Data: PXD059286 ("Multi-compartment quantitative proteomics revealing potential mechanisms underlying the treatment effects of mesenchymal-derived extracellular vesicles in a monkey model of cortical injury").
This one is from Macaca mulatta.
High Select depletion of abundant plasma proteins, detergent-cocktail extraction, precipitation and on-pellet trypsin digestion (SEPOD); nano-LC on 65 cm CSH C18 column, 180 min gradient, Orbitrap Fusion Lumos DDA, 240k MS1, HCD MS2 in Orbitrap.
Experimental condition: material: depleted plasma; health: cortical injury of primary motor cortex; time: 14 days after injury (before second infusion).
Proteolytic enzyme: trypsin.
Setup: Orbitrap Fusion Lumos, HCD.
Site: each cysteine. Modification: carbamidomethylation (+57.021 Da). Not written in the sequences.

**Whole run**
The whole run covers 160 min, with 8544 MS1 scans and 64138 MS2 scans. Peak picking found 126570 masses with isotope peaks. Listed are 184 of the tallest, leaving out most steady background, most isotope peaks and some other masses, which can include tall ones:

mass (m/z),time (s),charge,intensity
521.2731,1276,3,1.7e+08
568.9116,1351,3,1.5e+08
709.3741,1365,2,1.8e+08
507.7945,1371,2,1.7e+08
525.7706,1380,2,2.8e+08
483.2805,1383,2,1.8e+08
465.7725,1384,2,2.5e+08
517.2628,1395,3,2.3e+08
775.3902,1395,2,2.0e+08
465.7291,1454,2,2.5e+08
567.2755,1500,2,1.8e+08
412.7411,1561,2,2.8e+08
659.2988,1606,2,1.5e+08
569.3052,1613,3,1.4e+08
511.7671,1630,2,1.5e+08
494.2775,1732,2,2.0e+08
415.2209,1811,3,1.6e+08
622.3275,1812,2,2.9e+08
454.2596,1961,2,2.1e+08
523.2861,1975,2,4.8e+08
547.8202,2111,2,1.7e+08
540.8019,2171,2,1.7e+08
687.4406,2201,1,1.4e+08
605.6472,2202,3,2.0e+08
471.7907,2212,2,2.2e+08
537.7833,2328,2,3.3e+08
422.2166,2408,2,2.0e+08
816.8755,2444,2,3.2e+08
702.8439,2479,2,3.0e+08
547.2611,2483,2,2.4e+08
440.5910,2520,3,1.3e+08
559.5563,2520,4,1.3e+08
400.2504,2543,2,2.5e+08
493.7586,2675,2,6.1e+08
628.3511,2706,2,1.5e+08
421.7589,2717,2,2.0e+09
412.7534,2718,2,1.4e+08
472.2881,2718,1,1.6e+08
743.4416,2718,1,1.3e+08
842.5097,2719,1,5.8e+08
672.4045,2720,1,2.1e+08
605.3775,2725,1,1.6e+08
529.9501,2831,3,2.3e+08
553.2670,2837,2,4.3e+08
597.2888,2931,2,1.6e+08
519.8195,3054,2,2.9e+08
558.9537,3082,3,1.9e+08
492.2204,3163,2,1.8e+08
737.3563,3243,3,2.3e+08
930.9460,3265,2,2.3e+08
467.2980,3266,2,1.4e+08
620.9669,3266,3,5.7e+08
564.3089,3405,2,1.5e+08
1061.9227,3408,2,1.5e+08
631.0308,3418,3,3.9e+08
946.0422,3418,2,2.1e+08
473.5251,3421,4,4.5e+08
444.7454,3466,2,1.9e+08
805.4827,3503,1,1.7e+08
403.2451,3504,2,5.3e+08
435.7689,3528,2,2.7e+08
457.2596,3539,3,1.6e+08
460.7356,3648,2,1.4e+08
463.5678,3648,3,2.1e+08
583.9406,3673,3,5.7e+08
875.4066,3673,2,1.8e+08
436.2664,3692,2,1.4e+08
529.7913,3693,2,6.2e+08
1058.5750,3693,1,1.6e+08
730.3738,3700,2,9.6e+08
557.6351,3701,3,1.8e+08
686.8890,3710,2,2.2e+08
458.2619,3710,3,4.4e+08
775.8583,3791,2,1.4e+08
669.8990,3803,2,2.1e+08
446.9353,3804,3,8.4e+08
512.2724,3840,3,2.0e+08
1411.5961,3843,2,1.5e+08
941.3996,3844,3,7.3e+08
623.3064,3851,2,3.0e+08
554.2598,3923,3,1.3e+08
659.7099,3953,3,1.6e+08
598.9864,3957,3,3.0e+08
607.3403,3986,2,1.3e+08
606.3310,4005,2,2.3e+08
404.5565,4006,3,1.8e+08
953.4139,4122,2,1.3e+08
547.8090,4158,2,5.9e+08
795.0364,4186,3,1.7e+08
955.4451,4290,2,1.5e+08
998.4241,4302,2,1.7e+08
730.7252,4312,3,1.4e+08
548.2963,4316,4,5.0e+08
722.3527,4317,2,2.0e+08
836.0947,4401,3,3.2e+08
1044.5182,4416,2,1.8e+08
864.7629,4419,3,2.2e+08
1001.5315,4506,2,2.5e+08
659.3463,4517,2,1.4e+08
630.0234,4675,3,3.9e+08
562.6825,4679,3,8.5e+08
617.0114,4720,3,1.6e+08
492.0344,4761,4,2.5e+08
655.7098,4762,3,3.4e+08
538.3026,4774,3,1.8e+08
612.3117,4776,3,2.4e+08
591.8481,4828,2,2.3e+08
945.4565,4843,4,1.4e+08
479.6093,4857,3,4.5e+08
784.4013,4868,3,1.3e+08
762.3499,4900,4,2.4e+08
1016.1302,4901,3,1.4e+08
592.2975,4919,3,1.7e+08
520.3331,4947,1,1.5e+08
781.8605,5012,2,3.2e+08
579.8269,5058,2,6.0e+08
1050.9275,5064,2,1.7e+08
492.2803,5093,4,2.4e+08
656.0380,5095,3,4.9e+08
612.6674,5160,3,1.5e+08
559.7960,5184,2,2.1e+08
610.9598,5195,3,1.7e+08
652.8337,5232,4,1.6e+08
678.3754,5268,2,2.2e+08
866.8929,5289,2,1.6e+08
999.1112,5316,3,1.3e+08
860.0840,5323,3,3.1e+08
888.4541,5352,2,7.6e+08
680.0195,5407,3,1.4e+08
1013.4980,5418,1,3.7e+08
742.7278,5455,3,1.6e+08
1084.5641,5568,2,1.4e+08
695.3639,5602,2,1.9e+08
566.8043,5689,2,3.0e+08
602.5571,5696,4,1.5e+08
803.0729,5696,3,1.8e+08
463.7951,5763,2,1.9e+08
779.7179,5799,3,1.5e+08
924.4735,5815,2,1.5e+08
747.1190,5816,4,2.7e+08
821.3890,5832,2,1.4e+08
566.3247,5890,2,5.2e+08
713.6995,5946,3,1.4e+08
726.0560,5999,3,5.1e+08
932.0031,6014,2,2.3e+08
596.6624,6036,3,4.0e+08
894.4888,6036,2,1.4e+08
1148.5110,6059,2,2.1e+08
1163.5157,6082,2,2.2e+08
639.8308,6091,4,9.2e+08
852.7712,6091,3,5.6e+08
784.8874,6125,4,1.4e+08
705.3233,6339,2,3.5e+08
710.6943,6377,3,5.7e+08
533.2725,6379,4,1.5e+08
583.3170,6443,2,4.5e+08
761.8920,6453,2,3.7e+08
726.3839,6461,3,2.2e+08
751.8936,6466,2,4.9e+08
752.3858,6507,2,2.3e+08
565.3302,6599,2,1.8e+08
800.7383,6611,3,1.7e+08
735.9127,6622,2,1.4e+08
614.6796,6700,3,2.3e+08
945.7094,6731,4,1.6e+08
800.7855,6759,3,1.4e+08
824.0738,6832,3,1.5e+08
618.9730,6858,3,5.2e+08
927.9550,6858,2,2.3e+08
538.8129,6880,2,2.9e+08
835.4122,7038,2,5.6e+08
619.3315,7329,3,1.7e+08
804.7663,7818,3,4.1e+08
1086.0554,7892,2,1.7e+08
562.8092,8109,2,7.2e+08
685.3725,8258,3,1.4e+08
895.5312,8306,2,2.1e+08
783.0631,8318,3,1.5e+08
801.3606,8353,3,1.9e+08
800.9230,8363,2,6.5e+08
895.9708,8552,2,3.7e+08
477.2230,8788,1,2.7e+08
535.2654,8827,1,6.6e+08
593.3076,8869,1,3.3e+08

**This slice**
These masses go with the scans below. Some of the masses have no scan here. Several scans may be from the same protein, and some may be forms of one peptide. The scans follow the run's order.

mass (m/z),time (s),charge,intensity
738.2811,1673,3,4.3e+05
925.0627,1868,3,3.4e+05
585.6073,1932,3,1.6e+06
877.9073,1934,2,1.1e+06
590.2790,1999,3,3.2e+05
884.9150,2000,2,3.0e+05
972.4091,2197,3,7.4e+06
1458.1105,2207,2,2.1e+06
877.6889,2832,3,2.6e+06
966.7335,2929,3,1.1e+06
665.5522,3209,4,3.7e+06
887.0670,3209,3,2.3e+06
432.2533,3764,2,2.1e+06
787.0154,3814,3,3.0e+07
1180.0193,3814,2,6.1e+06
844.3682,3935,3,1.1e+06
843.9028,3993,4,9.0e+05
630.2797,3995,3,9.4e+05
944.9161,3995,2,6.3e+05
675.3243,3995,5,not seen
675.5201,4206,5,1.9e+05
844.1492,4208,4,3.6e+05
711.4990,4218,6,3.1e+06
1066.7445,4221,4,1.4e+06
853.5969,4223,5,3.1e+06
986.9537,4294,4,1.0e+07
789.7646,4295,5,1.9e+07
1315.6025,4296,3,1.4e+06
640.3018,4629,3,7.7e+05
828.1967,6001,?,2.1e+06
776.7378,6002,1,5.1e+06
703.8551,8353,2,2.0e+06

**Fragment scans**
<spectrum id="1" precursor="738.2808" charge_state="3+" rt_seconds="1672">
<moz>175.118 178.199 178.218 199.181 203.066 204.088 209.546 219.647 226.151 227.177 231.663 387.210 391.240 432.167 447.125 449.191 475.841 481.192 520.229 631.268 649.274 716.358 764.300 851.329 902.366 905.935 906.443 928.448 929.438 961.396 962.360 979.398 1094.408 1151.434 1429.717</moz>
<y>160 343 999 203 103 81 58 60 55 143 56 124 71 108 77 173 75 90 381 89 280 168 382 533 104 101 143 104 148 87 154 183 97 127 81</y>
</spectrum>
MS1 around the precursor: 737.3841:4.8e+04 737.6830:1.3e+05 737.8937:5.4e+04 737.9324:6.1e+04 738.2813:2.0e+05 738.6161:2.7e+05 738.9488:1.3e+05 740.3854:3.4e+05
Peptide: LLCNGDNDCGDQSDEANCR
Probability correct: 99%
Runners-up: nothing close
Protein: Complement component C8 beta chain (C8B, A0A1D5RJJ1)
Interpreted peaks: y1 (175.118), y3 (449.191), y4 (520.229), y5 (649.274), y6 (764.300), y7 (851.329), y8 (979.398), y9 (1094.408), y10 (1151.434), b2 (227.177), b3 (387.210), b8 (902.366), y3-NH3 (432.167), y5-H2O (631.268), y8-H2O (961.396), y8-NH3 (962.360), y8-H2O 2+ (481.192), a2 (199.181), SD internal (203.066)

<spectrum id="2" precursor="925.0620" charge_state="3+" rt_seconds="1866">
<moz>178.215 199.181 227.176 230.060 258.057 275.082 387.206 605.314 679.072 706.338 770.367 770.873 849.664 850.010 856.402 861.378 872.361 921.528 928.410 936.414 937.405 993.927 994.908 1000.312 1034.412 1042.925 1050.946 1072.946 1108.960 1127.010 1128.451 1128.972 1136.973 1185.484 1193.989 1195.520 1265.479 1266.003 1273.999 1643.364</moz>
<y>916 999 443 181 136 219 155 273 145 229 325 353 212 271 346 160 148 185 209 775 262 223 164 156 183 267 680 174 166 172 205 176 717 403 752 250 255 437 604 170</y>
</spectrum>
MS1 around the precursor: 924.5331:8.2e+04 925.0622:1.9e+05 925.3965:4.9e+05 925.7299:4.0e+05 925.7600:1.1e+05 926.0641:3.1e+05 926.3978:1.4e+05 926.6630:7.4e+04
Peptide: LLCNGDNDCGDQSDEANCRRIYK
Probability correct: 90%
Runners-up: nothing close
Protein: Complement component C8 beta chain (C8B, A0A1D5RJJ1)
Interpreted peaks: y9 2+ (605.314), y11 2+ (706.338), y12 2+ (770.367), y14 2+ (856.402), y15 2+ (936.414), y16 2+ (993.927), y17 2+ (1050.946), y19 2+ (1136.973), y20 2+ (1193.989), y21 2+ (1273.999), b2 (227.176), b3 (387.206), y19-NH3 2+ (1128.451), y20-NH3 2+ (1185.484), y21-NH3 2+ (1265.479), a2 (199.181), CN internal (275.082), y12 2+ 13C (770.873)

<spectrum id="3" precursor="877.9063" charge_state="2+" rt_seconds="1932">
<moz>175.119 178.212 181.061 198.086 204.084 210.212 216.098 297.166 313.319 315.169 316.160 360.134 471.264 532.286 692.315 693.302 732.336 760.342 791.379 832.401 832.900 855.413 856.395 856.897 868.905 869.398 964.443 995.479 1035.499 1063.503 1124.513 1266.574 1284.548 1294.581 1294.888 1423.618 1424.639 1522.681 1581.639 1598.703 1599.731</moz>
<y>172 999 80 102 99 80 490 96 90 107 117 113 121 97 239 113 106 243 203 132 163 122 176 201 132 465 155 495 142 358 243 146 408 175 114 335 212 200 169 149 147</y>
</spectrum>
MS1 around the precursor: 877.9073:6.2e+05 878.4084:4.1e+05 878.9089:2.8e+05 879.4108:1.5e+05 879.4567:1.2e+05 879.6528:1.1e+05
Peptide: SQVRCEGFVCAQTGR
Probability correct: 99%
Runners-up: nothing close
Protein: a variant or close relative of Complement component C8 beta chain (C8B, A0A1D5RJJ1)
Interpreted peaks: y1 (175.119), y5 (532.286), y6 (692.315), y7 (791.379), y9 (995.479), y10 (1124.513), y11 (1284.548), b2 (216.098), b3 (315.169), b4 (471.264), b6 (760.342), b8 (964.443), b9 (1063.503), b11 (1294.581), y3-NH3 (316.160), y12-NH3 (1423.618), y13-NH3 (1522.681), b2-H2O (198.086), a9 (1035.499), a11 (1266.574), precursor-H2O 2+ (868.905), precursor-NH3 2+ (869.398), CAQ internal (360.134)

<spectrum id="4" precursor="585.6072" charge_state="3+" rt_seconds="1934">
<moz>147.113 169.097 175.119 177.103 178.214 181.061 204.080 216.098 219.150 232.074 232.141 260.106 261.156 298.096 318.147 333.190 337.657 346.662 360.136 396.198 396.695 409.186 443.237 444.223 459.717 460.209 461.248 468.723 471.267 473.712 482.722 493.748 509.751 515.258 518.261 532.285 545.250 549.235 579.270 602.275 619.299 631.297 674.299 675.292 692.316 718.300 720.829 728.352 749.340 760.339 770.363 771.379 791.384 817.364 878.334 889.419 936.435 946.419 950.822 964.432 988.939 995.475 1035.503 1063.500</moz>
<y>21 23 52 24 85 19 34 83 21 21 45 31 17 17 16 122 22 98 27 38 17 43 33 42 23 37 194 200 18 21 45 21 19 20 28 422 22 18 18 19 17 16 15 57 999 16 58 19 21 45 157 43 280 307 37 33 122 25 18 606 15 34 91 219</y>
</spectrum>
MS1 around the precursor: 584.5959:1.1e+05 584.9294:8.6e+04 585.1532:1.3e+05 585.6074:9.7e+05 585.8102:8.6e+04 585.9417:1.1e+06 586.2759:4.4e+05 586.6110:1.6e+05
Same neutral mass as scan 3, at another charge and at about the same time. Shared peaks include scan 3's b6, b8, b9, y1, y5, y6, y7 and y9.
Peptide: SQVRCEGFVCAQTGR
Probability correct: 99%
Runners-up: nothing close
Protein: a variant or close relative of Complement component C8 beta chain (C8B, A0A1D5RJJ1)
Interpreted peaks: y1 (175.119), y2 (232.141), y3 (333.190), y4 (461.248), y5 (532.285), y6 (692.316), y6 2+ (346.662), y7 (791.384), y7 2+ (396.198), y9 (995.475), y12 2+ (720.829), y13 2+ (770.363), b2 (216.098), b4 (471.267), b5 (631.297), b6 (760.339), b7 (817.364), b7 2+ (409.186), b8 (964.432), b8 2+ (482.722), b9 (1063.500), y4-H2O (443.237), y4-NH3 (444.223), y5-NH3 (515.258), y6-H2O (674.299), y6-NH3 (675.292), y6-H2O 2+ (337.657), b8-H2O (946.419), b8-H2O 2+ (473.712), a8 (936.435), a9 (1035.503), CA-CO internal (204.080), CA internal (232.074), VC internal (260.106), CAQ internal (360.136), VRCE internal (545.250)

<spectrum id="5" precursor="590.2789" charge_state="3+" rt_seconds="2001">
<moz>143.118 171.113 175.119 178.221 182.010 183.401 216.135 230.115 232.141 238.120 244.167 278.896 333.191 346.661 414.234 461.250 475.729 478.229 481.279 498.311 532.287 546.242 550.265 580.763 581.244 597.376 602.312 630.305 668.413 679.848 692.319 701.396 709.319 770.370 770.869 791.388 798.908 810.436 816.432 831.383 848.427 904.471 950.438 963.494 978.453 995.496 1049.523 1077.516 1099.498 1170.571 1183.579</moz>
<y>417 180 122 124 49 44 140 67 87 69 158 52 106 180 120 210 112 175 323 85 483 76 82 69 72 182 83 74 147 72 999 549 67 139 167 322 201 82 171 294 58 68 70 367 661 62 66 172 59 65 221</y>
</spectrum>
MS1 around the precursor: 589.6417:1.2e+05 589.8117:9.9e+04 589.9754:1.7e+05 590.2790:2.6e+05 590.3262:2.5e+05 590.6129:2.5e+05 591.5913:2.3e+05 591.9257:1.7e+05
Peptide: TQVRCEGFVCAQTGR
Probability correct: 99%
Runners-up: nothing close
Protein: Complement component C8 beta chain (C8B, A0A1D5RJJ1)
Interpreted peaks: y1 (175.119), y2 (232.141), y3 (333.191), y4 (461.250), y5 (532.287), y6 (692.319), y6 2+ (346.661), y7 (791.388), y13 2+ (770.370), b2 (230.115), b7 (831.383), b8 (978.453), b9 (1077.516), a9 (1049.523), y13 2+ 13C (770.869)

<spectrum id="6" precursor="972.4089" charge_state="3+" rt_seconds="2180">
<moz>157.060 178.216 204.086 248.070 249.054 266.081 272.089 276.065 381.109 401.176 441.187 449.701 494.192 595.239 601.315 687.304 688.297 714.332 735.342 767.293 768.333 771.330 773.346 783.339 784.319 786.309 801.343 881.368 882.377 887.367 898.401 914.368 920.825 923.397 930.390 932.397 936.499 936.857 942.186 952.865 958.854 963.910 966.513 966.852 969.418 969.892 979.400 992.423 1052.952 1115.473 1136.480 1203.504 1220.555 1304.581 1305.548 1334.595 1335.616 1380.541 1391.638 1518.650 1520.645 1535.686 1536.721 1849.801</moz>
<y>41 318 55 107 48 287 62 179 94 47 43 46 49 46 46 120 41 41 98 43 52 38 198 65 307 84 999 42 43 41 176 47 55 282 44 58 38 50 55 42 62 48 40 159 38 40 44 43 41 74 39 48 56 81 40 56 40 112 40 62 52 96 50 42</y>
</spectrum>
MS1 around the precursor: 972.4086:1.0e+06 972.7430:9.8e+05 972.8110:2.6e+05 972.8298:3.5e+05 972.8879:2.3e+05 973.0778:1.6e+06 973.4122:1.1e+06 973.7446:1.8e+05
Peptide: QRQCNNPPPQNGGSPCSGPASETLDCS
Probability correct: 99%
Runners-up: nothing close
Protein: Complement component C8 beta chain (C8B, A0A1D5RJJ1)
Interpreted peaks: y2 (266.081), y3 (381.109), y4 (494.192), y5 (595.239), y9 (979.400), y13 (1380.541), b5 (687.304), b6 (801.343), b6 2+ (401.176), b7 (898.401), b7 2+ (449.701), b10 (1220.555), b11 (1334.595), b12 (1391.638), b14 (1535.686), b14 2+ (768.333), b20 2+ (1052.952), y2-H2O (248.070), b6-H2O (783.339), b6-NH3 (784.319), b7-NH3 (881.368), b7-NH3 2+ (441.187), b14-NH3 (1518.650), a6 (773.346), DC internal (276.065), b7-NH3 13C (882.377)

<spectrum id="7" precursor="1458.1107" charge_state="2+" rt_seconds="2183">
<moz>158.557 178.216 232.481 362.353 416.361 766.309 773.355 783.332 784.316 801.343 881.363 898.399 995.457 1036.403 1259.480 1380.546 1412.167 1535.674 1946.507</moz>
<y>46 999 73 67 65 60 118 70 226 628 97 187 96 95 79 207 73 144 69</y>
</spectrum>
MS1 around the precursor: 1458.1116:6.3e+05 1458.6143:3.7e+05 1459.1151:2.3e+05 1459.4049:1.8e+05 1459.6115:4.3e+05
The same neutral mass as scan 6, in a different charge state and at about the same time. The peaks in common include scan 6's b6, b7, b14 and y13.
Peptide: QRQCNNPPPQNGGSPCSGPASETLDCS
Probability correct: 60%
Runners-up: nothing close
Protein: Complement component C8 beta chain (C8B, A0A1D5RJJ1), if the peptide is right
Interpreted peaks: y13 (1380.546), b6 (801.343), b7 (898.399), b8 (995.457), b14 (1535.674), b6-H2O (783.332), b6-NH3 (784.316), b7-NH3 (881.363), a6 (773.355)

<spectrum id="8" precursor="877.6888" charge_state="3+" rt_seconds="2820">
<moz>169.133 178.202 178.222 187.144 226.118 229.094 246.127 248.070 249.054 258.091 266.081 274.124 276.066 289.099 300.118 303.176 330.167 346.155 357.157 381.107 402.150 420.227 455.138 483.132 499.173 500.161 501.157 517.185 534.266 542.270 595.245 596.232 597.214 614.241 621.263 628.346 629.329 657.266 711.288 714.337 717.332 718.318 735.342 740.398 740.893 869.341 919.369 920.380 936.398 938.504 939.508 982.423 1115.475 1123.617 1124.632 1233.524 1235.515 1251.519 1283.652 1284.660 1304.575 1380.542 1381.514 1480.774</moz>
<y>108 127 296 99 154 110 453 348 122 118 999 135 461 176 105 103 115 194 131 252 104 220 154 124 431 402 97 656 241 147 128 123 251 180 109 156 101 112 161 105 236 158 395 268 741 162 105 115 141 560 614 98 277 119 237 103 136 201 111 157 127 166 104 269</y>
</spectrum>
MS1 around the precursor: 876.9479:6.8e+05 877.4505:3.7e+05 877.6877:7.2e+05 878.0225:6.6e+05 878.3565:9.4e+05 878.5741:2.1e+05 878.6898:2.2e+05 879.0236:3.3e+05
Compared with scan 6, this peptide measures about 284.16 Da lighter. The peaks in common include that scan's y2, y3, y5 and y13. Shifted by that mass: that scan's b6 to 517.185 (b4 here), b7 to 614.241 (b5 here), b10 to 936.398 (b8 here), b14 to 1251.519 (b12 here).
Peptide: QCNNPPPQNGGSPCSGPASETLDCS
Probability correct: 90%
Runners-up: nothing close
Protein: Complement component C8 beta chain (C8B, A0A1D5RJJ1)
Interpreted peaks: y2 (266.081), y3 (381.107), y5 (595.245), y13 (1380.542), b2 (289.099), b4 (517.185), b5 (614.241), b6 (711.288), b8 (936.398), b12 (1251.519), y2-H2O (248.070), b4-H2O (499.173), b4-NH3 (500.161), b5-H2O (596.232), b5-NH3 (597.214), b8-NH3 (919.369), b12-H2O (1233.524), GPA internal (226.118), NGG internal (229.094), TLD internal (330.167), PPPQ internal (420.227), PPPQN internal (534.266), b8-NH3 13C (920.380)
Likely interfering peptide: CLPVCGKPVNPVEQR (2+, m/z 876.95): b2 (274.124), y2 (303.176), y5 (628.346), y8 (938.504), y10 (1123.617), y11 (1283.652)

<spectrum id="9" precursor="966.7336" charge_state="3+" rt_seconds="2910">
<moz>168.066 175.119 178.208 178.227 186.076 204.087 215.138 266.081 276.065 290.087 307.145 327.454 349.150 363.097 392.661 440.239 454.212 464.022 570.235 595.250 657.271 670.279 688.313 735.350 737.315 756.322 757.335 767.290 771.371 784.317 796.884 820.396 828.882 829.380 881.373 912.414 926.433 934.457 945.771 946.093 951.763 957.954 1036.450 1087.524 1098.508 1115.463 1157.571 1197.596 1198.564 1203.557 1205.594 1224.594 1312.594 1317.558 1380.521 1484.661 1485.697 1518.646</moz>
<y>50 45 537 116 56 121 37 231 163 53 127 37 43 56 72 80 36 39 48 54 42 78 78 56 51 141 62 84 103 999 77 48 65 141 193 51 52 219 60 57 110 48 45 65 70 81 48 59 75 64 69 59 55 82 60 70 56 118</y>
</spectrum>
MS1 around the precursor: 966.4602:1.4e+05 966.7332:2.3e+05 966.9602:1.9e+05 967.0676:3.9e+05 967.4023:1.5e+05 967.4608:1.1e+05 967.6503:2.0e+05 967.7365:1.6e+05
Against scan 6, this peptide measures about 17.03 Da lighter. The peaks in common include that scan's y2, y5 and y13. Shifted by that mass, divided by the ion's charge: that scan's b5 to 670.279, b6 to 784.317, b6 2+ to 392.661, b7 to 881.373, b11 to 1317.558.
Peptide: [Gln->pyro-Glu]-QRQCNNPPPQNGGSPCSGPASETLDCS
Probability correct: 90%
Runners-up: nothing close
Protein: Complement component C8 beta chain (C8B, A0A1D5RJJ1)
Interpreted peaks: y2 (266.081), y5 (595.250), y13 (1380.521), b5 (670.279), b6 (784.317), b6 2+ (392.661), b7 (881.373), b11 (1317.558), b14 (1518.646), y3-H2O (363.097), b6-NH3 (767.290), a6 (756.322), PCSGPA internal (570.235)

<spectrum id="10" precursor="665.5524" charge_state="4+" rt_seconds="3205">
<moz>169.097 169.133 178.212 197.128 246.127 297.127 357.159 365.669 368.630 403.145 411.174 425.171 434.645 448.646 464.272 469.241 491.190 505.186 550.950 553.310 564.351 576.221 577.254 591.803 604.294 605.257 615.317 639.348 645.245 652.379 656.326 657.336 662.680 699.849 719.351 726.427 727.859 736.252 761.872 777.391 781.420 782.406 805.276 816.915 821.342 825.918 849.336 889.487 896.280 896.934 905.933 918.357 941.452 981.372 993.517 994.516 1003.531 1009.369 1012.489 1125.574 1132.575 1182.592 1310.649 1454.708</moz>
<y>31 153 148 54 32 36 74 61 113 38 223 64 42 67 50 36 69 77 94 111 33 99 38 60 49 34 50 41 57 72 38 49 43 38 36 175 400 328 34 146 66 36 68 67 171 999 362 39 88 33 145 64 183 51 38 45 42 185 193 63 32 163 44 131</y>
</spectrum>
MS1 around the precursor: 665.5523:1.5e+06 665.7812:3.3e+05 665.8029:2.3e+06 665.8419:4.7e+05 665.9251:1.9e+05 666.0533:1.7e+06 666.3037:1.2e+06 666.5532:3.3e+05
Peptide: GSRCDCICPVGSQGLACEVSYRK
Probability correct: 99%
Runners-up: nothing close
Protein: Complement component C8 beta chain (C8B, A0A1D5RJJ1)
Interpreted peaks: y4 (553.310), y5 (652.379), y6 (781.420), y7 (941.452), y8 (1012.489), y9 (1125.574), y10 (1182.592), y10 2+ (591.803), y11 (1310.649), y13 (1454.708), y13 2+ (727.859), y14 2+ (777.391), y15 2+ (825.918), y15 3+ (550.950), y16 2+ (905.933), y16 3+ (604.294), b5 (576.221), b6 (736.252), b6 2+ (368.630), b7 (849.336), b7 2+ (425.171), b8 (1009.369), b8 2+ (505.186), y13-NH3 2+ (719.351), y15-H2O 2+ (816.915), y16-H2O 2+ (896.934), a7 (821.342), a8 (981.372), PV-CO internal (169.133), PV internal (197.128), CPV internal (357.159), PVGSQ internal (469.241)
Likely interfering peptide: TPENYPNGGLIR (2+, m/z 665.84): b5 (605.257), y7 (726.427), y8 (889.487), y9 (1003.531), y10 (1132.575)

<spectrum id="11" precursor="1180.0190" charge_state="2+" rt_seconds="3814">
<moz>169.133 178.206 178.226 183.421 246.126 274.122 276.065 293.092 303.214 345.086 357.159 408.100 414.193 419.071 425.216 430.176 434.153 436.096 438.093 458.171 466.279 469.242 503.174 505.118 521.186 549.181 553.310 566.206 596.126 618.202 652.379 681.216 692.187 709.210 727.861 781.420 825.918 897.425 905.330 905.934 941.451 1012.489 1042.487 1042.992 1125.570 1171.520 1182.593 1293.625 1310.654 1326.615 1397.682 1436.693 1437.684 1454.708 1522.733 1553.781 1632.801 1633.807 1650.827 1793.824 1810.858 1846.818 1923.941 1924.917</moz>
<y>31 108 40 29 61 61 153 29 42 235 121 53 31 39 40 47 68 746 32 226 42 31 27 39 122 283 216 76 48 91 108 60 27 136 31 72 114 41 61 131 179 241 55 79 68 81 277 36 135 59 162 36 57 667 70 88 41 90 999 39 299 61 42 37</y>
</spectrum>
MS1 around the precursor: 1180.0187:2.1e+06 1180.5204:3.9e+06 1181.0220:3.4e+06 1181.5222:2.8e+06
Against scan 10, the neutral mass is about 300.16 Da lighter. Recurring here: scan 10's y8, y9, y10, y11, y13, y13 2+, y15 2+ and y16 2+. Moved by the same mass: that scan's b5 to 276.065 (b2 here), b6 to 436.096 (b3 here), b7 to 549.181 (b4 here), b8 to 709.210 (b5 here).
Peptide: CDCICPVGSQGLACEVSYRK
Probability correct: 99%
Runners-up: nothing close
Protein: Complement component C8 beta chain (C8B, A0A1D5RJJ1)
Interpreted peaks: y2 (303.214), y3 (466.279), y4 (553.310), y5 (652.379), y6 (781.420), y7 (941.451), y8 (1012.489), y9 (1125.570), y10 (1182.593), y11 (1310.654), y12 (1397.682), y13 (1454.708), y13 2+ (727.861), y14 (1553.781), y15 (1650.827), y15 2+ (825.918), y16 (1810.858), y16 2+ (905.934), y17 (1923.941), y18 2+ (1042.487), b2 (276.065), b3 (436.096), b4 (549.181), b5 (709.210), b7 (905.330), y11-NH3 (1293.625), y13-H2O (1436.693), y13-NH3 (1437.684), y15-NH3 (1633.807), y16-NH3 (1793.824), y16-NH3 2+ (897.425), a3 (408.100), a4 (521.186), a5 (681.216), CI-CO internal (246.126), CI internal (274.122), CPV internal (357.159), CIC internal (434.153), PVGSQ internal (469.242), y18 2+ 13C (1042.992)

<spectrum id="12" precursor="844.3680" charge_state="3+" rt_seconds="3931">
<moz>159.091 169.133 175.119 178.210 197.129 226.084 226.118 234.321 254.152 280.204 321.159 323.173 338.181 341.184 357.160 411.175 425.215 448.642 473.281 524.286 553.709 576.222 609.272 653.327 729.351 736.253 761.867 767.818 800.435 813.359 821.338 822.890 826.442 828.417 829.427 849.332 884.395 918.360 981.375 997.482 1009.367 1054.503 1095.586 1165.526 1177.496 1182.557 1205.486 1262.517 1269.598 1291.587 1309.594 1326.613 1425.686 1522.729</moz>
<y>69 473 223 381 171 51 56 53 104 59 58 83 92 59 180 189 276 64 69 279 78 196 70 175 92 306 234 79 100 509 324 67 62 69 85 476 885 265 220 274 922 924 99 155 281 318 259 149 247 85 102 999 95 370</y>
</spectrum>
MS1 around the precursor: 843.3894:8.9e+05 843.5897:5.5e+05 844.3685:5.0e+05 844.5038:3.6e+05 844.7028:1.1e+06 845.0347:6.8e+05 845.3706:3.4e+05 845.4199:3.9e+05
Relative to scan 10, the neutral mass is about 128.10 Da lighter. The peaks in common include scan 10's b5, b6, b7 and b8. Moved by the same mass: that scan's y4 to 425.215 (y3 here), y5 to 524.286 (y4 here), y6 to 653.327 (y5 here), y7 to 813.359 (y6 here), y8 to 884.395 (y7 here).
Peptide: GSRCDCICPVGSQGLACEVSYR
Probability correct: 99%
Runners-up: nothing close
Protein: Complement component C8 beta chain (C8B, A0A1D5RJJ1)
Interpreted peaks: y1 (175.119), y2 (338.181), y3 (425.215), y4 (524.286), y5 (653.327), y6 (813.359), y7 (884.395), y8 (997.482), y9 (1054.503), y10 (1182.557), y11 (1269.598), y12 (1326.613), y13 (1425.686), y14 (1522.729), y14 2+ (761.867), b5 (576.222), b6 (736.253), b7 (849.332), b8 (1009.367), b9 2+ (553.709), b10 (1205.486), b11 (1262.517), b14 2+ (767.818), y2-NH3 (321.159), y10-NH3 (1165.526), y12-NH3 (1309.594), a7 (821.338), a8 (981.375), a10 (1177.496), PV-CO internal (169.133), PV internal (197.129), PVG internal (254.152), PVGS internal (341.184), CPV internal (357.160)

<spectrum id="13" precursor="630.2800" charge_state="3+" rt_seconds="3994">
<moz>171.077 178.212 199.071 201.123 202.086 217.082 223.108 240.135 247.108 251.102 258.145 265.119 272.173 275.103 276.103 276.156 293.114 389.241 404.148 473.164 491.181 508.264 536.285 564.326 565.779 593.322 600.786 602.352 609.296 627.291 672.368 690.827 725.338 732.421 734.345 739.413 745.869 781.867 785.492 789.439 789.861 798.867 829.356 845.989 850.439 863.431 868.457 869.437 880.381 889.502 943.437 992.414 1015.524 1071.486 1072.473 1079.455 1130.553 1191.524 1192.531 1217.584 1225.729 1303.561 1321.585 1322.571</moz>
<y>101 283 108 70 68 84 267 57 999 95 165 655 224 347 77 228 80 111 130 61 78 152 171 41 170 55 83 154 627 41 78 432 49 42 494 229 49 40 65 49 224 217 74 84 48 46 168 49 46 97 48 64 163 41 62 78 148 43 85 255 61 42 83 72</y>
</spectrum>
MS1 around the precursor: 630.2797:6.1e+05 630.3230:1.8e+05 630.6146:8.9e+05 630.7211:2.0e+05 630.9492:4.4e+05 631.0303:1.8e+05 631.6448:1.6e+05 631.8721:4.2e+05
Peptide: EYESYSDFEHNVIEK
Probability correct: 99%
Runners-up: nothing close
Protein: Complement component C8 beta chain (C8B, A0A1D5RJJ1)
Interpreted peaks: y2 (276.156), y3 (389.241), y5 (602.352), y6 (739.413), y7 (868.457), y8 (1015.524), y8 2+ (508.264), y9 (1130.553), y9 2+ (565.779), y10 (1217.584), y10 2+ (609.296), y11 2+ (690.827), y12 2+ (734.345), y13 2+ (798.867), b2 (293.114), y2-H2O (258.145), y7-H2O (850.439), y10-NH3 2+ (600.786), y12-H2O 2+ (725.338), y13-H2O 2+ (789.861), b2-H2O (275.103), b3-H2O (404.148), b4-H2O (491.181), a2 (265.119), ES-H2O internal (199.071), ES internal (217.082), SY-CO internal (223.108), SY internal (251.102)

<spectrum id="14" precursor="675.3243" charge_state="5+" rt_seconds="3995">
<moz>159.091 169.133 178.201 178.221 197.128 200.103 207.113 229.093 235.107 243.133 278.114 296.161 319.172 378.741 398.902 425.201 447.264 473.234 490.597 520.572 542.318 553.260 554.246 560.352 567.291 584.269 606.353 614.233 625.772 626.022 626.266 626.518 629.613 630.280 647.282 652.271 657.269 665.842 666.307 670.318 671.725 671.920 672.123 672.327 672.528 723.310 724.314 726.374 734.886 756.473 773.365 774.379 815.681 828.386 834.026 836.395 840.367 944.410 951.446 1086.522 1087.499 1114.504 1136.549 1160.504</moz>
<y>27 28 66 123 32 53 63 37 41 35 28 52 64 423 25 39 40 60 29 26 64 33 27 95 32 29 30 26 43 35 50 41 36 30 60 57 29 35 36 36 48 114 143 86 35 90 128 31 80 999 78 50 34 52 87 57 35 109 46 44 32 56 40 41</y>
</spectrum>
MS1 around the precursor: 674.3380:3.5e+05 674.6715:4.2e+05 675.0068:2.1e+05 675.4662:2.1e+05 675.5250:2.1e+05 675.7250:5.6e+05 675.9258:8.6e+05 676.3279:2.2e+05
Peptide: QALEEFQKEVSSCHCAPCQGNGVPVLKGSR
Probability correct: 90%
Runners-up: nothing close
Protein: Complement component C8 beta chain (C8B, A0A1D5RJJ1)
Interpreted peaks: y3 (319.172), y4 (447.264), y5 (560.352), y7 (756.473), y7 2+ (378.741), y11 2+ (542.318), y12 2+ (606.353), y14 2+ (734.886), y16 3+ (567.291), y18 3+ (666.307), b2 (200.103), y14-NH3 2+ (726.374), b3-NH3 (296.161), b4-NH3 (425.201), b5-H2O (553.260), b5-NH3 (554.246), b7-H2O (828.386), b9-NH3 (1086.522), b16-NH3 2+ (944.410), precursor-H2O 5+ (671.725), precursor-NH3 5+ (671.920), VP-CO internal (169.133), VP internal (197.128), GNG internal (229.093), LE internal (243.133), PCQGNG internal (614.233), precursor-NH3 5+ 13C (672.123), precursor-NH3 5+ 13C2 (672.327), precursor-NH3 5+ 13C3 (672.528)

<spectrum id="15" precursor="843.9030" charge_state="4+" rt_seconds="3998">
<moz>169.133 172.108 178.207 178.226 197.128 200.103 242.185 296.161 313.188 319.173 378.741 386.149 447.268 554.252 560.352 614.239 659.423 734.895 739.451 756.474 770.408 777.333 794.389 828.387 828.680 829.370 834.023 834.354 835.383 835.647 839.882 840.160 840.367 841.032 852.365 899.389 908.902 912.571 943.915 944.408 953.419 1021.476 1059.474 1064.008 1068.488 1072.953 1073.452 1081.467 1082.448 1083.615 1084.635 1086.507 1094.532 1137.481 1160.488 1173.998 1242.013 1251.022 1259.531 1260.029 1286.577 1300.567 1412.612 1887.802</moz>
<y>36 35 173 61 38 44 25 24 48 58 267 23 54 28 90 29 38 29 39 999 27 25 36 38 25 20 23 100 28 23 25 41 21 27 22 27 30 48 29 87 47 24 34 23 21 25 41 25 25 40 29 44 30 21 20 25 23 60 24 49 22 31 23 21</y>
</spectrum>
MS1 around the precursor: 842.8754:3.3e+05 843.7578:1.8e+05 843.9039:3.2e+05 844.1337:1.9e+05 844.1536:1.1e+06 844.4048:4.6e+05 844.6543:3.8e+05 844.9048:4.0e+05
Same neutral mass as scan 14, at another charge and at about the same time. Shared peaks include that scan's b2, y3, y4, y5, y7, y7 2+ and y14 2+.
Peptide: QALEEFQKEVSSCHCAPCQGNGVPVLKGSR
Probability correct: 90%
Runners-up: nothing close
Protein: Complement component C8 beta chain (C8B, A0A1D5RJJ1)
Interpreted peaks: y3 (319.173), y4 (447.268), y5 (560.352), y6 (659.423), y7 (756.474), y7 2+ (378.741), y9 (912.571), y14 2+ (734.895), y15 2+ (770.408), b2 (200.103), b3 (313.188), b18 2+ (1081.467), b20 2+ (1173.998), b22 2+ (1259.531), y7-NH3 (739.451), b3-NH3 (296.161), b5-NH3 (554.252), b7-H2O (828.387), b7-NH3 (829.370), b9-NH3 (1086.507), b16-NH3 (1887.802), b16-H2O 2+ (943.915), b16-NH3 2+ (944.408), b18-NH3 2+ (1072.953), b22-NH3 2+ (1251.022), a2 (172.108), VP-CO internal (169.133), VP internal (197.128), LK internal (242.185), PCQ internal (386.149), PCQGNG internal (614.239), b18-NH3 2+ 13C (1073.452), b22 2+ 13C (1260.029)

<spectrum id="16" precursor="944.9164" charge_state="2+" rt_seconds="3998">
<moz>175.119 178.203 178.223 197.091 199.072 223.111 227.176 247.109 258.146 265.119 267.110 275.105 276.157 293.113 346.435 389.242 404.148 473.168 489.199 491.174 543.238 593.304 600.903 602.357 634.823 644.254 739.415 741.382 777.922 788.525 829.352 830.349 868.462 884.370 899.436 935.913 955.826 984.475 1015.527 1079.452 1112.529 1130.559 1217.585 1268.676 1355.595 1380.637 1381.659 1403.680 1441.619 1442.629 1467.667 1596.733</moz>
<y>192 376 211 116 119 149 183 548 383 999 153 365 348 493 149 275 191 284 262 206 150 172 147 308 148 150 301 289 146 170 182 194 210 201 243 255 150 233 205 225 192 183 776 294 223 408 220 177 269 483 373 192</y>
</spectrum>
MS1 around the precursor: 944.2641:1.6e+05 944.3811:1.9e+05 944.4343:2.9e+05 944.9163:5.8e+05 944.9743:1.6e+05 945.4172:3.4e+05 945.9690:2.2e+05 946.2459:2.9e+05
Same neutral mass as scan 13, in a different charge state and at about the same time. The peaks in common include that scan's y2, y3, y5, y6, y7, y8, y9 and y10.
Peptide: EYESYSDFEHNVIEK
Probability correct: 99%
Runners-up: nothing close
Protein: Complement component C8 beta chain (C8B, A0A1D5RJJ1)
Interpreted peaks: y2 (276.157), y3 (389.242), y5 (602.357), y6 (739.415), y7 (868.462), y8 (1015.527), y9 (1130.559), y10 (1217.585), y11 (1380.637), y12 (1467.667), y13 (1596.733), b2 (293.113), b10 2+ (644.254), y2-H2O (258.146), y9-H2O (1112.529), b2-H2O (275.105), b3-H2O (404.148), b4-H2O (491.174), a2 (265.119), precursor-H2O 2+ (935.913), EH internal (267.110)

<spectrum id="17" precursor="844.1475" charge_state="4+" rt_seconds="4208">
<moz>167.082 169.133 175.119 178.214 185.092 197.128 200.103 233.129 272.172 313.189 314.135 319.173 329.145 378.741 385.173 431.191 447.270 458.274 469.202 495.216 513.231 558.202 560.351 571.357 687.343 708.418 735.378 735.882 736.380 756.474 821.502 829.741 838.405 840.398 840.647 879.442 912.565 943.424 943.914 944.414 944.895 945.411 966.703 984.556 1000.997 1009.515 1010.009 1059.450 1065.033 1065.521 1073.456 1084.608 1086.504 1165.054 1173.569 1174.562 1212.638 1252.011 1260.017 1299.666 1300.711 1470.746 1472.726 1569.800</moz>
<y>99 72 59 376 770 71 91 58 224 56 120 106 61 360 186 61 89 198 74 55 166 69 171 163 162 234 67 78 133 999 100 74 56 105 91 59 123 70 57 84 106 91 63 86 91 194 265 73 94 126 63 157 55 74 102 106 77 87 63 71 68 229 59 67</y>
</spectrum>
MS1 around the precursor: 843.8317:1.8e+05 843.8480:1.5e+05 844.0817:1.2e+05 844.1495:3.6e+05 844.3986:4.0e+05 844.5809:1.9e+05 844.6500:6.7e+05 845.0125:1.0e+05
Relative to scan 14, this peptide measures about 0.98 Da heavier. Recurring here: scan 14's b2, y3, y4, y5, y7 and y7 2+. Moved by the same mass, divided by the ion's charge: that scan's y14 2+ to 735.378.
Peptide: QALEEFQKEVSSCHCAPCQGN[Deamidated]GVPVLKGSR
Probability correct: 85%
Runners-up: nothing close
Protein: Complement component C8 beta chain (C8B, A0A1D5RJJ1)
Interpreted peaks: y1 (175.119), y3 (319.173), y4 (447.270), y5 (560.351), y7 (756.474), y7 2+ (378.741), y9 (912.565), y11 (1084.608), y14 2+ (735.378), y20 2+ (1086.504), b2 (200.103), b3 (313.189), b22 2+ (1260.017), b16-H2O 2+ (943.914), b16-NH3 2+ (944.414), GN[Deamidated]GV internal (329.145), PCQGN[Deamidated] internal (558.202), y14 2+ 13C (735.882), y14 2+ 13C2 (736.380)

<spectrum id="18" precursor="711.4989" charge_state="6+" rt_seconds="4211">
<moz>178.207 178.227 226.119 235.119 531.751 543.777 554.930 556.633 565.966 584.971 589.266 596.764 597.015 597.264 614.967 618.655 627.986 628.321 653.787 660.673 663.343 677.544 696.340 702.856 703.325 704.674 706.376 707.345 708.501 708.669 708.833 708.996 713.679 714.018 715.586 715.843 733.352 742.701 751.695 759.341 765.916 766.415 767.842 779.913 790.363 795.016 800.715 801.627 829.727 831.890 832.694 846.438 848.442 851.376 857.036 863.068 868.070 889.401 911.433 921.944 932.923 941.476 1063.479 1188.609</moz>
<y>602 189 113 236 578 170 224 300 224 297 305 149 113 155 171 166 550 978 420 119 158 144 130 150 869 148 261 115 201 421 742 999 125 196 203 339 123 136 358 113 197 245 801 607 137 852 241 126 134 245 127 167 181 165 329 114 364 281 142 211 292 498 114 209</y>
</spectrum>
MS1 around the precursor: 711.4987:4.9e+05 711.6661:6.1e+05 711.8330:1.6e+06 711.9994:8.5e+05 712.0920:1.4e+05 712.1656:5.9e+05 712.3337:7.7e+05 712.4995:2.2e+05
Peptide: YRYAYLLRPSQFHGEPCNFSDKEVEDCVTNRPCR
Probability correct: 90%
Runners-up: nothing close
Protein: Complement component C8 beta chain (C8B, A0A1D5RJJ1)
Interpreted peaks: y8 2+ (531.751), y9 2+ (589.266), y10 2+ (653.787), y11 2+ (703.325), y12 2+ (767.842), y13 2+ (831.890), y13 3+ (554.930), y14 2+ (889.401), y15 2+ (932.923), y17 2+ (1063.479), y19 3+ (795.016), y21 3+ (857.036), b11 2+ (706.376), b12 2+ (779.913), b13 2+ (848.442), b13 3+ (565.966), b14 3+ (584.971), b15 2+ (941.476), b15 3+ (627.986), b17 3+ (713.679), b18 3+ (751.695), b19 3+ (800.715), b20 3+ (829.727), b21 3+ (868.070), precursor-H2O 6+ (708.501), precursor-NH3 6+ (708.669), b15 3+ 13C (628.321), precursor-NH3 6+ 13C (708.833), precursor-NH3 6+ 13C2 (708.996), b17 3+ 13C (714.018)

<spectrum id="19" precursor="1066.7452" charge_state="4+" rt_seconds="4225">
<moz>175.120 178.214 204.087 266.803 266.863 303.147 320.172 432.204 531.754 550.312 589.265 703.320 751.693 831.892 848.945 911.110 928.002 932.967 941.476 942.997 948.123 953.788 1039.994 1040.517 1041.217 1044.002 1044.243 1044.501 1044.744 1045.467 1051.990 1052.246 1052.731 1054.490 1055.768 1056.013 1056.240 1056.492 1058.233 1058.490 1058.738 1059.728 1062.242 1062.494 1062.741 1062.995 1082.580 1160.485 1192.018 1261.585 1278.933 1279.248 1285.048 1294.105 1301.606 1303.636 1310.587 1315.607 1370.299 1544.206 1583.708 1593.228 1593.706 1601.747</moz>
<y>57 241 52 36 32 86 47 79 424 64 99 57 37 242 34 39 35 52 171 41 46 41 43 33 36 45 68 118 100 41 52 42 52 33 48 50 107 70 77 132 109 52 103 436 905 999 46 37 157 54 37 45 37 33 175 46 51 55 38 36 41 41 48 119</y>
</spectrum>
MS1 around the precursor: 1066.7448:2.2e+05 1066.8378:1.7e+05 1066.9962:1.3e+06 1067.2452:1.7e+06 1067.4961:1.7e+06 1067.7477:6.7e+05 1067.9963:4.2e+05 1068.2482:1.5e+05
Same neutral mass as scan 18, in a different charge state and at about the same time. The peaks in common include that scan's b15 2+, b18 3+, y8 2+, y9 2+, y11 2+ and y13 2+.
Peptide: YRYAYLLRPSQFHGEPCNFSDKEVEDCVTNRPCR
Probability correct: 90%
Runners-up: nothing close
Protein: Complement component C8 beta chain (C8B, A0A1D5RJJ1)
Interpreted peaks: y1 (175.120), y3 (432.204), y8 (1062.494), y8 2+ (531.754), y9 2+ (589.265), y11 2+ (703.320), y13 2+ (831.892), y19 2+ (1192.018), y21 2+ (1285.048), y32 3+ (1315.607), b2 (320.172), b8 2+ (550.312), b15 2+ (941.476), b18 3+ (751.693), b21 2+ (1301.606), b23 3+ (953.788), b26 2+ (1601.747), y8-NH3 (1045.467), y9-NH3 (1160.485), b2-NH3 (303.147), b8-NH3 (1082.580), b15-NH3 2+ (932.967), b26-NH3 2+ (1593.228), precursor-H2O 4+ (1062.242)

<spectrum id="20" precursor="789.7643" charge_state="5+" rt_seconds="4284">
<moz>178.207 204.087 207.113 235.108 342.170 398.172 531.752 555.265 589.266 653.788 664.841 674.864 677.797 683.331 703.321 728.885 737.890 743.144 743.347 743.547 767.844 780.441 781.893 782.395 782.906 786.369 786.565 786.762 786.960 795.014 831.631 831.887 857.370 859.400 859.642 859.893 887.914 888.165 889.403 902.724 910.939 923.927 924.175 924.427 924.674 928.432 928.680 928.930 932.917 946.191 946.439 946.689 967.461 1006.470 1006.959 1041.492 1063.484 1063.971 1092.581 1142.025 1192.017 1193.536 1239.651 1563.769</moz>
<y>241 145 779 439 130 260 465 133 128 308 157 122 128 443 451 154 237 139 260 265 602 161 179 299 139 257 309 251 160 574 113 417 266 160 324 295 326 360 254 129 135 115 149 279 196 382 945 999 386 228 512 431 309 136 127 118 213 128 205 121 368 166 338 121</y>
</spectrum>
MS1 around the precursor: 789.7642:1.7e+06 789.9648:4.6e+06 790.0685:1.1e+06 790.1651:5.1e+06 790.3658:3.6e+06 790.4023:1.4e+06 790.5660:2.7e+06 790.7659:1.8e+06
Relative to scan 18, the neutral mass is about 319.16 Da lighter. The peaks in common include that scan's y10 2+, y11 2+, y12 2+, y13 2+, y14 2+, y15 2+, y17 2+ and y19 3+. Moved by the same mass, divided by the ion's charge: scan 18's b15 2+ to 781.893 (b13 2+ here).
Peptide: YAYLLRPSQFHGEPCNFSDKEVEDCVTNRPCR
Probability correct: 99%
Runners-up: nothing close
Protein: Complement component C8 beta chain (C8B, A0A1D5RJJ1)
Interpreted peaks: y8 2+ (531.752), y9 2+ (589.266), y10 2+ (653.788), y11 2+ (703.321), y12 2+ (767.844), y13 2+ (831.887), y14 2+ (889.403), y15 2+ (932.917), y17 2+ (1063.484), y19 2+ (1192.017), y19 3+ (795.014), y22 3+ (902.724), b2 (235.108), b3 (398.172), b6 (780.441), b9 (1092.581), b10 (1239.651), b13 2+ (781.893), b16 2+ (967.461), b19 2+ (1142.025), a2 (207.113), precursor-NH3 5+ (786.369), b13 2+ 13C (782.395), precursor-NH3 5+ 13C (786.565), precursor-NH3 5+ 13C2 (786.762), precursor-NH3 5+ 13C3 (786.960)

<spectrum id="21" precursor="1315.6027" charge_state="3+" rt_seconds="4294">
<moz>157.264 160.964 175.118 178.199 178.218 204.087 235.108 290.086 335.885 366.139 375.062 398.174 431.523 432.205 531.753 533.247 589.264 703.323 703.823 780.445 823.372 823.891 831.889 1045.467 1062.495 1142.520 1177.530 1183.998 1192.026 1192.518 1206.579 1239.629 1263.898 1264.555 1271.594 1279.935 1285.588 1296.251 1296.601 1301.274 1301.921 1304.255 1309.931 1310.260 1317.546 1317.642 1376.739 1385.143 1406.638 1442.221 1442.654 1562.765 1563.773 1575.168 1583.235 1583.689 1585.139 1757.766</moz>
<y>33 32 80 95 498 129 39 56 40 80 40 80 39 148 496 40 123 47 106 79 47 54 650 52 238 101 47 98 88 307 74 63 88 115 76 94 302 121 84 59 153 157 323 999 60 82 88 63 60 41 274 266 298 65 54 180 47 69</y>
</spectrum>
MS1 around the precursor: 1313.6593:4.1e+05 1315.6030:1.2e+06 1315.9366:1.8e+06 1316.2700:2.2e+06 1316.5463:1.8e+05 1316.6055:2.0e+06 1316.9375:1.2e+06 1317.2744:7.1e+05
The same neutral mass as scan 20, at another charge and at about the same time. The peaks in common include that scan's b2, b3, b6, y8 2+, y9 2+, y11 2+, y13 2+ and y19 2+.
Peptide: YAYLLRPSQFHGEPCNFSDKEVEDCVTNRPCR
Probability correct: 90%
Runners-up: nothing close
Protein: Complement component C8 beta chain (C8B, A0A1D5RJJ1)
Interpreted peaks: y1 (175.118), y3 (432.205), y8 (1062.495), y8 2+ (531.753), y9 (1177.530), y9 2+ (589.264), y11 2+ (703.323), y13 2+ (831.889), y19 2+ (1192.026), b2 (235.108), b3 (398.174), b6 (780.445), b13 (1562.765), y8-NH3 (1045.467), y13-NH3 2+ (823.372), precursor-NH3 3+ (1309.931), precursor-NH3 3+ 13C (1310.260), b13 13C (1563.773)

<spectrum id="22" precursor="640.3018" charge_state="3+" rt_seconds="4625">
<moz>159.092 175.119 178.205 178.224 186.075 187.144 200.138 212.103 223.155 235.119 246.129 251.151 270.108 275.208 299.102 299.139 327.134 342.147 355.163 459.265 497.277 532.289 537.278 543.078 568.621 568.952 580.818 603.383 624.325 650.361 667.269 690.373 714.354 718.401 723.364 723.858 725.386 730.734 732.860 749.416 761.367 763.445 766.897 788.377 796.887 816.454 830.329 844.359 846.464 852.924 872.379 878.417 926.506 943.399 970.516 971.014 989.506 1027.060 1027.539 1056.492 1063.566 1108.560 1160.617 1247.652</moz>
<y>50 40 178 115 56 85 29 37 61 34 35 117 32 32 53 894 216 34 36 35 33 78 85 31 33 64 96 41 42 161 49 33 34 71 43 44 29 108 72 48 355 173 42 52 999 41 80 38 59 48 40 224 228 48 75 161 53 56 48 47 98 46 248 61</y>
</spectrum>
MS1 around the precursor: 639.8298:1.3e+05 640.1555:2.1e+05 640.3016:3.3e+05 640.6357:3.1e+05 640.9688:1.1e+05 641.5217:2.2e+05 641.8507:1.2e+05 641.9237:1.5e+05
Peptide: YYAGGCSPHYILNTRF
Probability correct: 99%
Runners-up: nothing close
Protein: Complement component C8 beta chain (C8B, A0A1D5RJJ1)
Interpreted peaks: y4 (537.278), y5 (650.361), y6 (763.445), y7 (926.506), y8 (1063.566), y8 2+ (532.289), y9 (1160.617), y9 2+ (580.818), y10 (1247.652), y10 2+ (624.325), y12 2+ (732.860), y13 2+ (761.367), y14 2+ (796.887), y15 2+ (878.417), b2 (327.134), y12-H2O 2+ (723.858), y14-NH3 2+ (788.377), a2 (299.139), PH internal (235.119)

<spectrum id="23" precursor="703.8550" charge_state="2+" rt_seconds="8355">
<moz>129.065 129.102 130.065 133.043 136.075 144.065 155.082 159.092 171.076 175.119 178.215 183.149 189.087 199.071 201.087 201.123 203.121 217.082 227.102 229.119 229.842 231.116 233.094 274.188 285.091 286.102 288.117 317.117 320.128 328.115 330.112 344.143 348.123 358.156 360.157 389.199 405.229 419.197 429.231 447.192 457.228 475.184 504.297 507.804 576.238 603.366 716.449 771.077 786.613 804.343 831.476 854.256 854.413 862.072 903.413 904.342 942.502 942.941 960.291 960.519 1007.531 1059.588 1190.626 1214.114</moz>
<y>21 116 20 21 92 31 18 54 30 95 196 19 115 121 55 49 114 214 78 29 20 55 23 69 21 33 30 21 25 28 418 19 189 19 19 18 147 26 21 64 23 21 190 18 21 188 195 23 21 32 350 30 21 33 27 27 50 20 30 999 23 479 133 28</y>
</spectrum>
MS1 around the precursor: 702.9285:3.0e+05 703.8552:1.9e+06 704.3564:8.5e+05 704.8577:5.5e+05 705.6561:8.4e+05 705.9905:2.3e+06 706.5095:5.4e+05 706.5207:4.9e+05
Peptide: DTMVEDLVVMVR
Probability correct: 99%
Runners-up: nothing close
Protein: Complement component C8 beta chain (C8B, A0A1D5RJJ1)
Interpreted peaks: y1 (175.119), y2 (274.188), y3 (405.229), y4 (504.297), y5 (603.366), y6 (716.449), y7 (831.476), y8 (960.519), y9 (1059.588), y10 (1190.626), b2 (217.082), b3 (348.123), b4 (447.192), b5 (576.238), b7 (804.343), b8 (903.413), y8-H2O (942.502), b2-H2O (199.071), b3-H2O (330.112), a2 (189.087), a3 (320.128), a4 (419.197), VE-CO internal (201.123), MV-CO internal (203.121), VE internal (229.119), MV internal (231.116), TM internal (233.094), VED internal (344.143), MVE internal (360.157), VEDL internal (457.228), MVED internal (475.184)

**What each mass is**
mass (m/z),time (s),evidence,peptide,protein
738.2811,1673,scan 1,LLCNGDNDCGDQSDEANCR,C8B
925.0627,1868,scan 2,LLCNGDNDCGDQSDEANCRRIYK,C8B
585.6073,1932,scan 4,SQVRCEGFVCAQTGR,a variant or close relative of C8B
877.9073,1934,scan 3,SQVRCEGFVCAQTGR,a variant or close relative of C8B
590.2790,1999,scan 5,TQVRCEGFVCAQTGR,C8B
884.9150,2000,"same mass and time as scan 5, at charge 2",TQVRCEGFVCAQTGR,C8B
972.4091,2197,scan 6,QRQCNNPPPQNGGSPCSGPASETLDCS,C8B
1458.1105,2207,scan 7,QRQCNNPPPQNGGSPCSGPASETLDCS (uncertain),"C8B, if the peptide is right"
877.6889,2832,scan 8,QCNNPPPQNGGSPCSGPASETLDCS,C8B
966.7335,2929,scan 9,[Gln->pyro-Glu]-QRQCNNPPPQNGGSPCSGPASETLDCS,C8B
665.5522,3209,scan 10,GSRCDCICPVGSQGLACEVSYRK,C8B
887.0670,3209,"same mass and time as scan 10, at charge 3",GSRCDCICPVGSQGLACEVSYRK,C8B
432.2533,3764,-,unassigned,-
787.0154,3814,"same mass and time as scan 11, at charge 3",CDCICPVGSQGLACEVSYRK,C8B
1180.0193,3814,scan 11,CDCICPVGSQGLACEVSYRK,C8B
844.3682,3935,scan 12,GSRCDCICPVGSQGLACEVSYR,C8B
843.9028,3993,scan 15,QALEEFQKEVSSCHCAPCQGNGVPVLKGSR,C8B
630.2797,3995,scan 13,EYESYSDFEHNVIEK,C8B
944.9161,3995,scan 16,EYESYSDFEHNVIEK,C8B
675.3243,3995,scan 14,QALEEFQKEVSSCHCAPCQGNGVPVLKGSR,C8B
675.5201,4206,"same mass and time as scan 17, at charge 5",QALEEFQKEVSSCHCAPCQGN[Deamidated]GVPVLKGSR,C8B
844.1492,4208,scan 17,QALEEFQKEVSSCHCAPCQGN[Deamidated]GVPVLKGSR,C8B
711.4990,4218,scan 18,YRYAYLLRPSQFHGEPCNFSDKEVEDCVTNRPCR,C8B
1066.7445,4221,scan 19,YRYAYLLRPSQFHGEPCNFSDKEVEDCVTNRPCR,C8B
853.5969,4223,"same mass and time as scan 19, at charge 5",YRYAYLLRPSQFHGEPCNFSDKEVEDCVTNRPCR,C8B
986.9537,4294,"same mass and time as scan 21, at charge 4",YAYLLRPSQFHGEPCNFSDKEVEDCVTNRPCR,C8B
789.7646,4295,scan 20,YAYLLRPSQFHGEPCNFSDKEVEDCVTNRPCR,C8B
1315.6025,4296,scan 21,YAYLLRPSQFHGEPCNFSDKEVEDCVTNRPCR,C8B
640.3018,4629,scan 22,YYAGGCSPHYILNTRF,C8B
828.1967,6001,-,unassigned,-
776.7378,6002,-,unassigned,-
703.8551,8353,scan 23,DTMVEDLVVMVR,C8B

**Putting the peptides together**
- Scans 1, 2, 3, 4, 5, 6, 8, 9, 10, 11, 12, 13, 14, 15, 16, 17, 18, 19, 20, 21, 22 and 23: 15 peptides of Complement component C8 beta chain (C8B, A0A1D5RJJ1) or of its close relatives. Scan 7 may belong here too.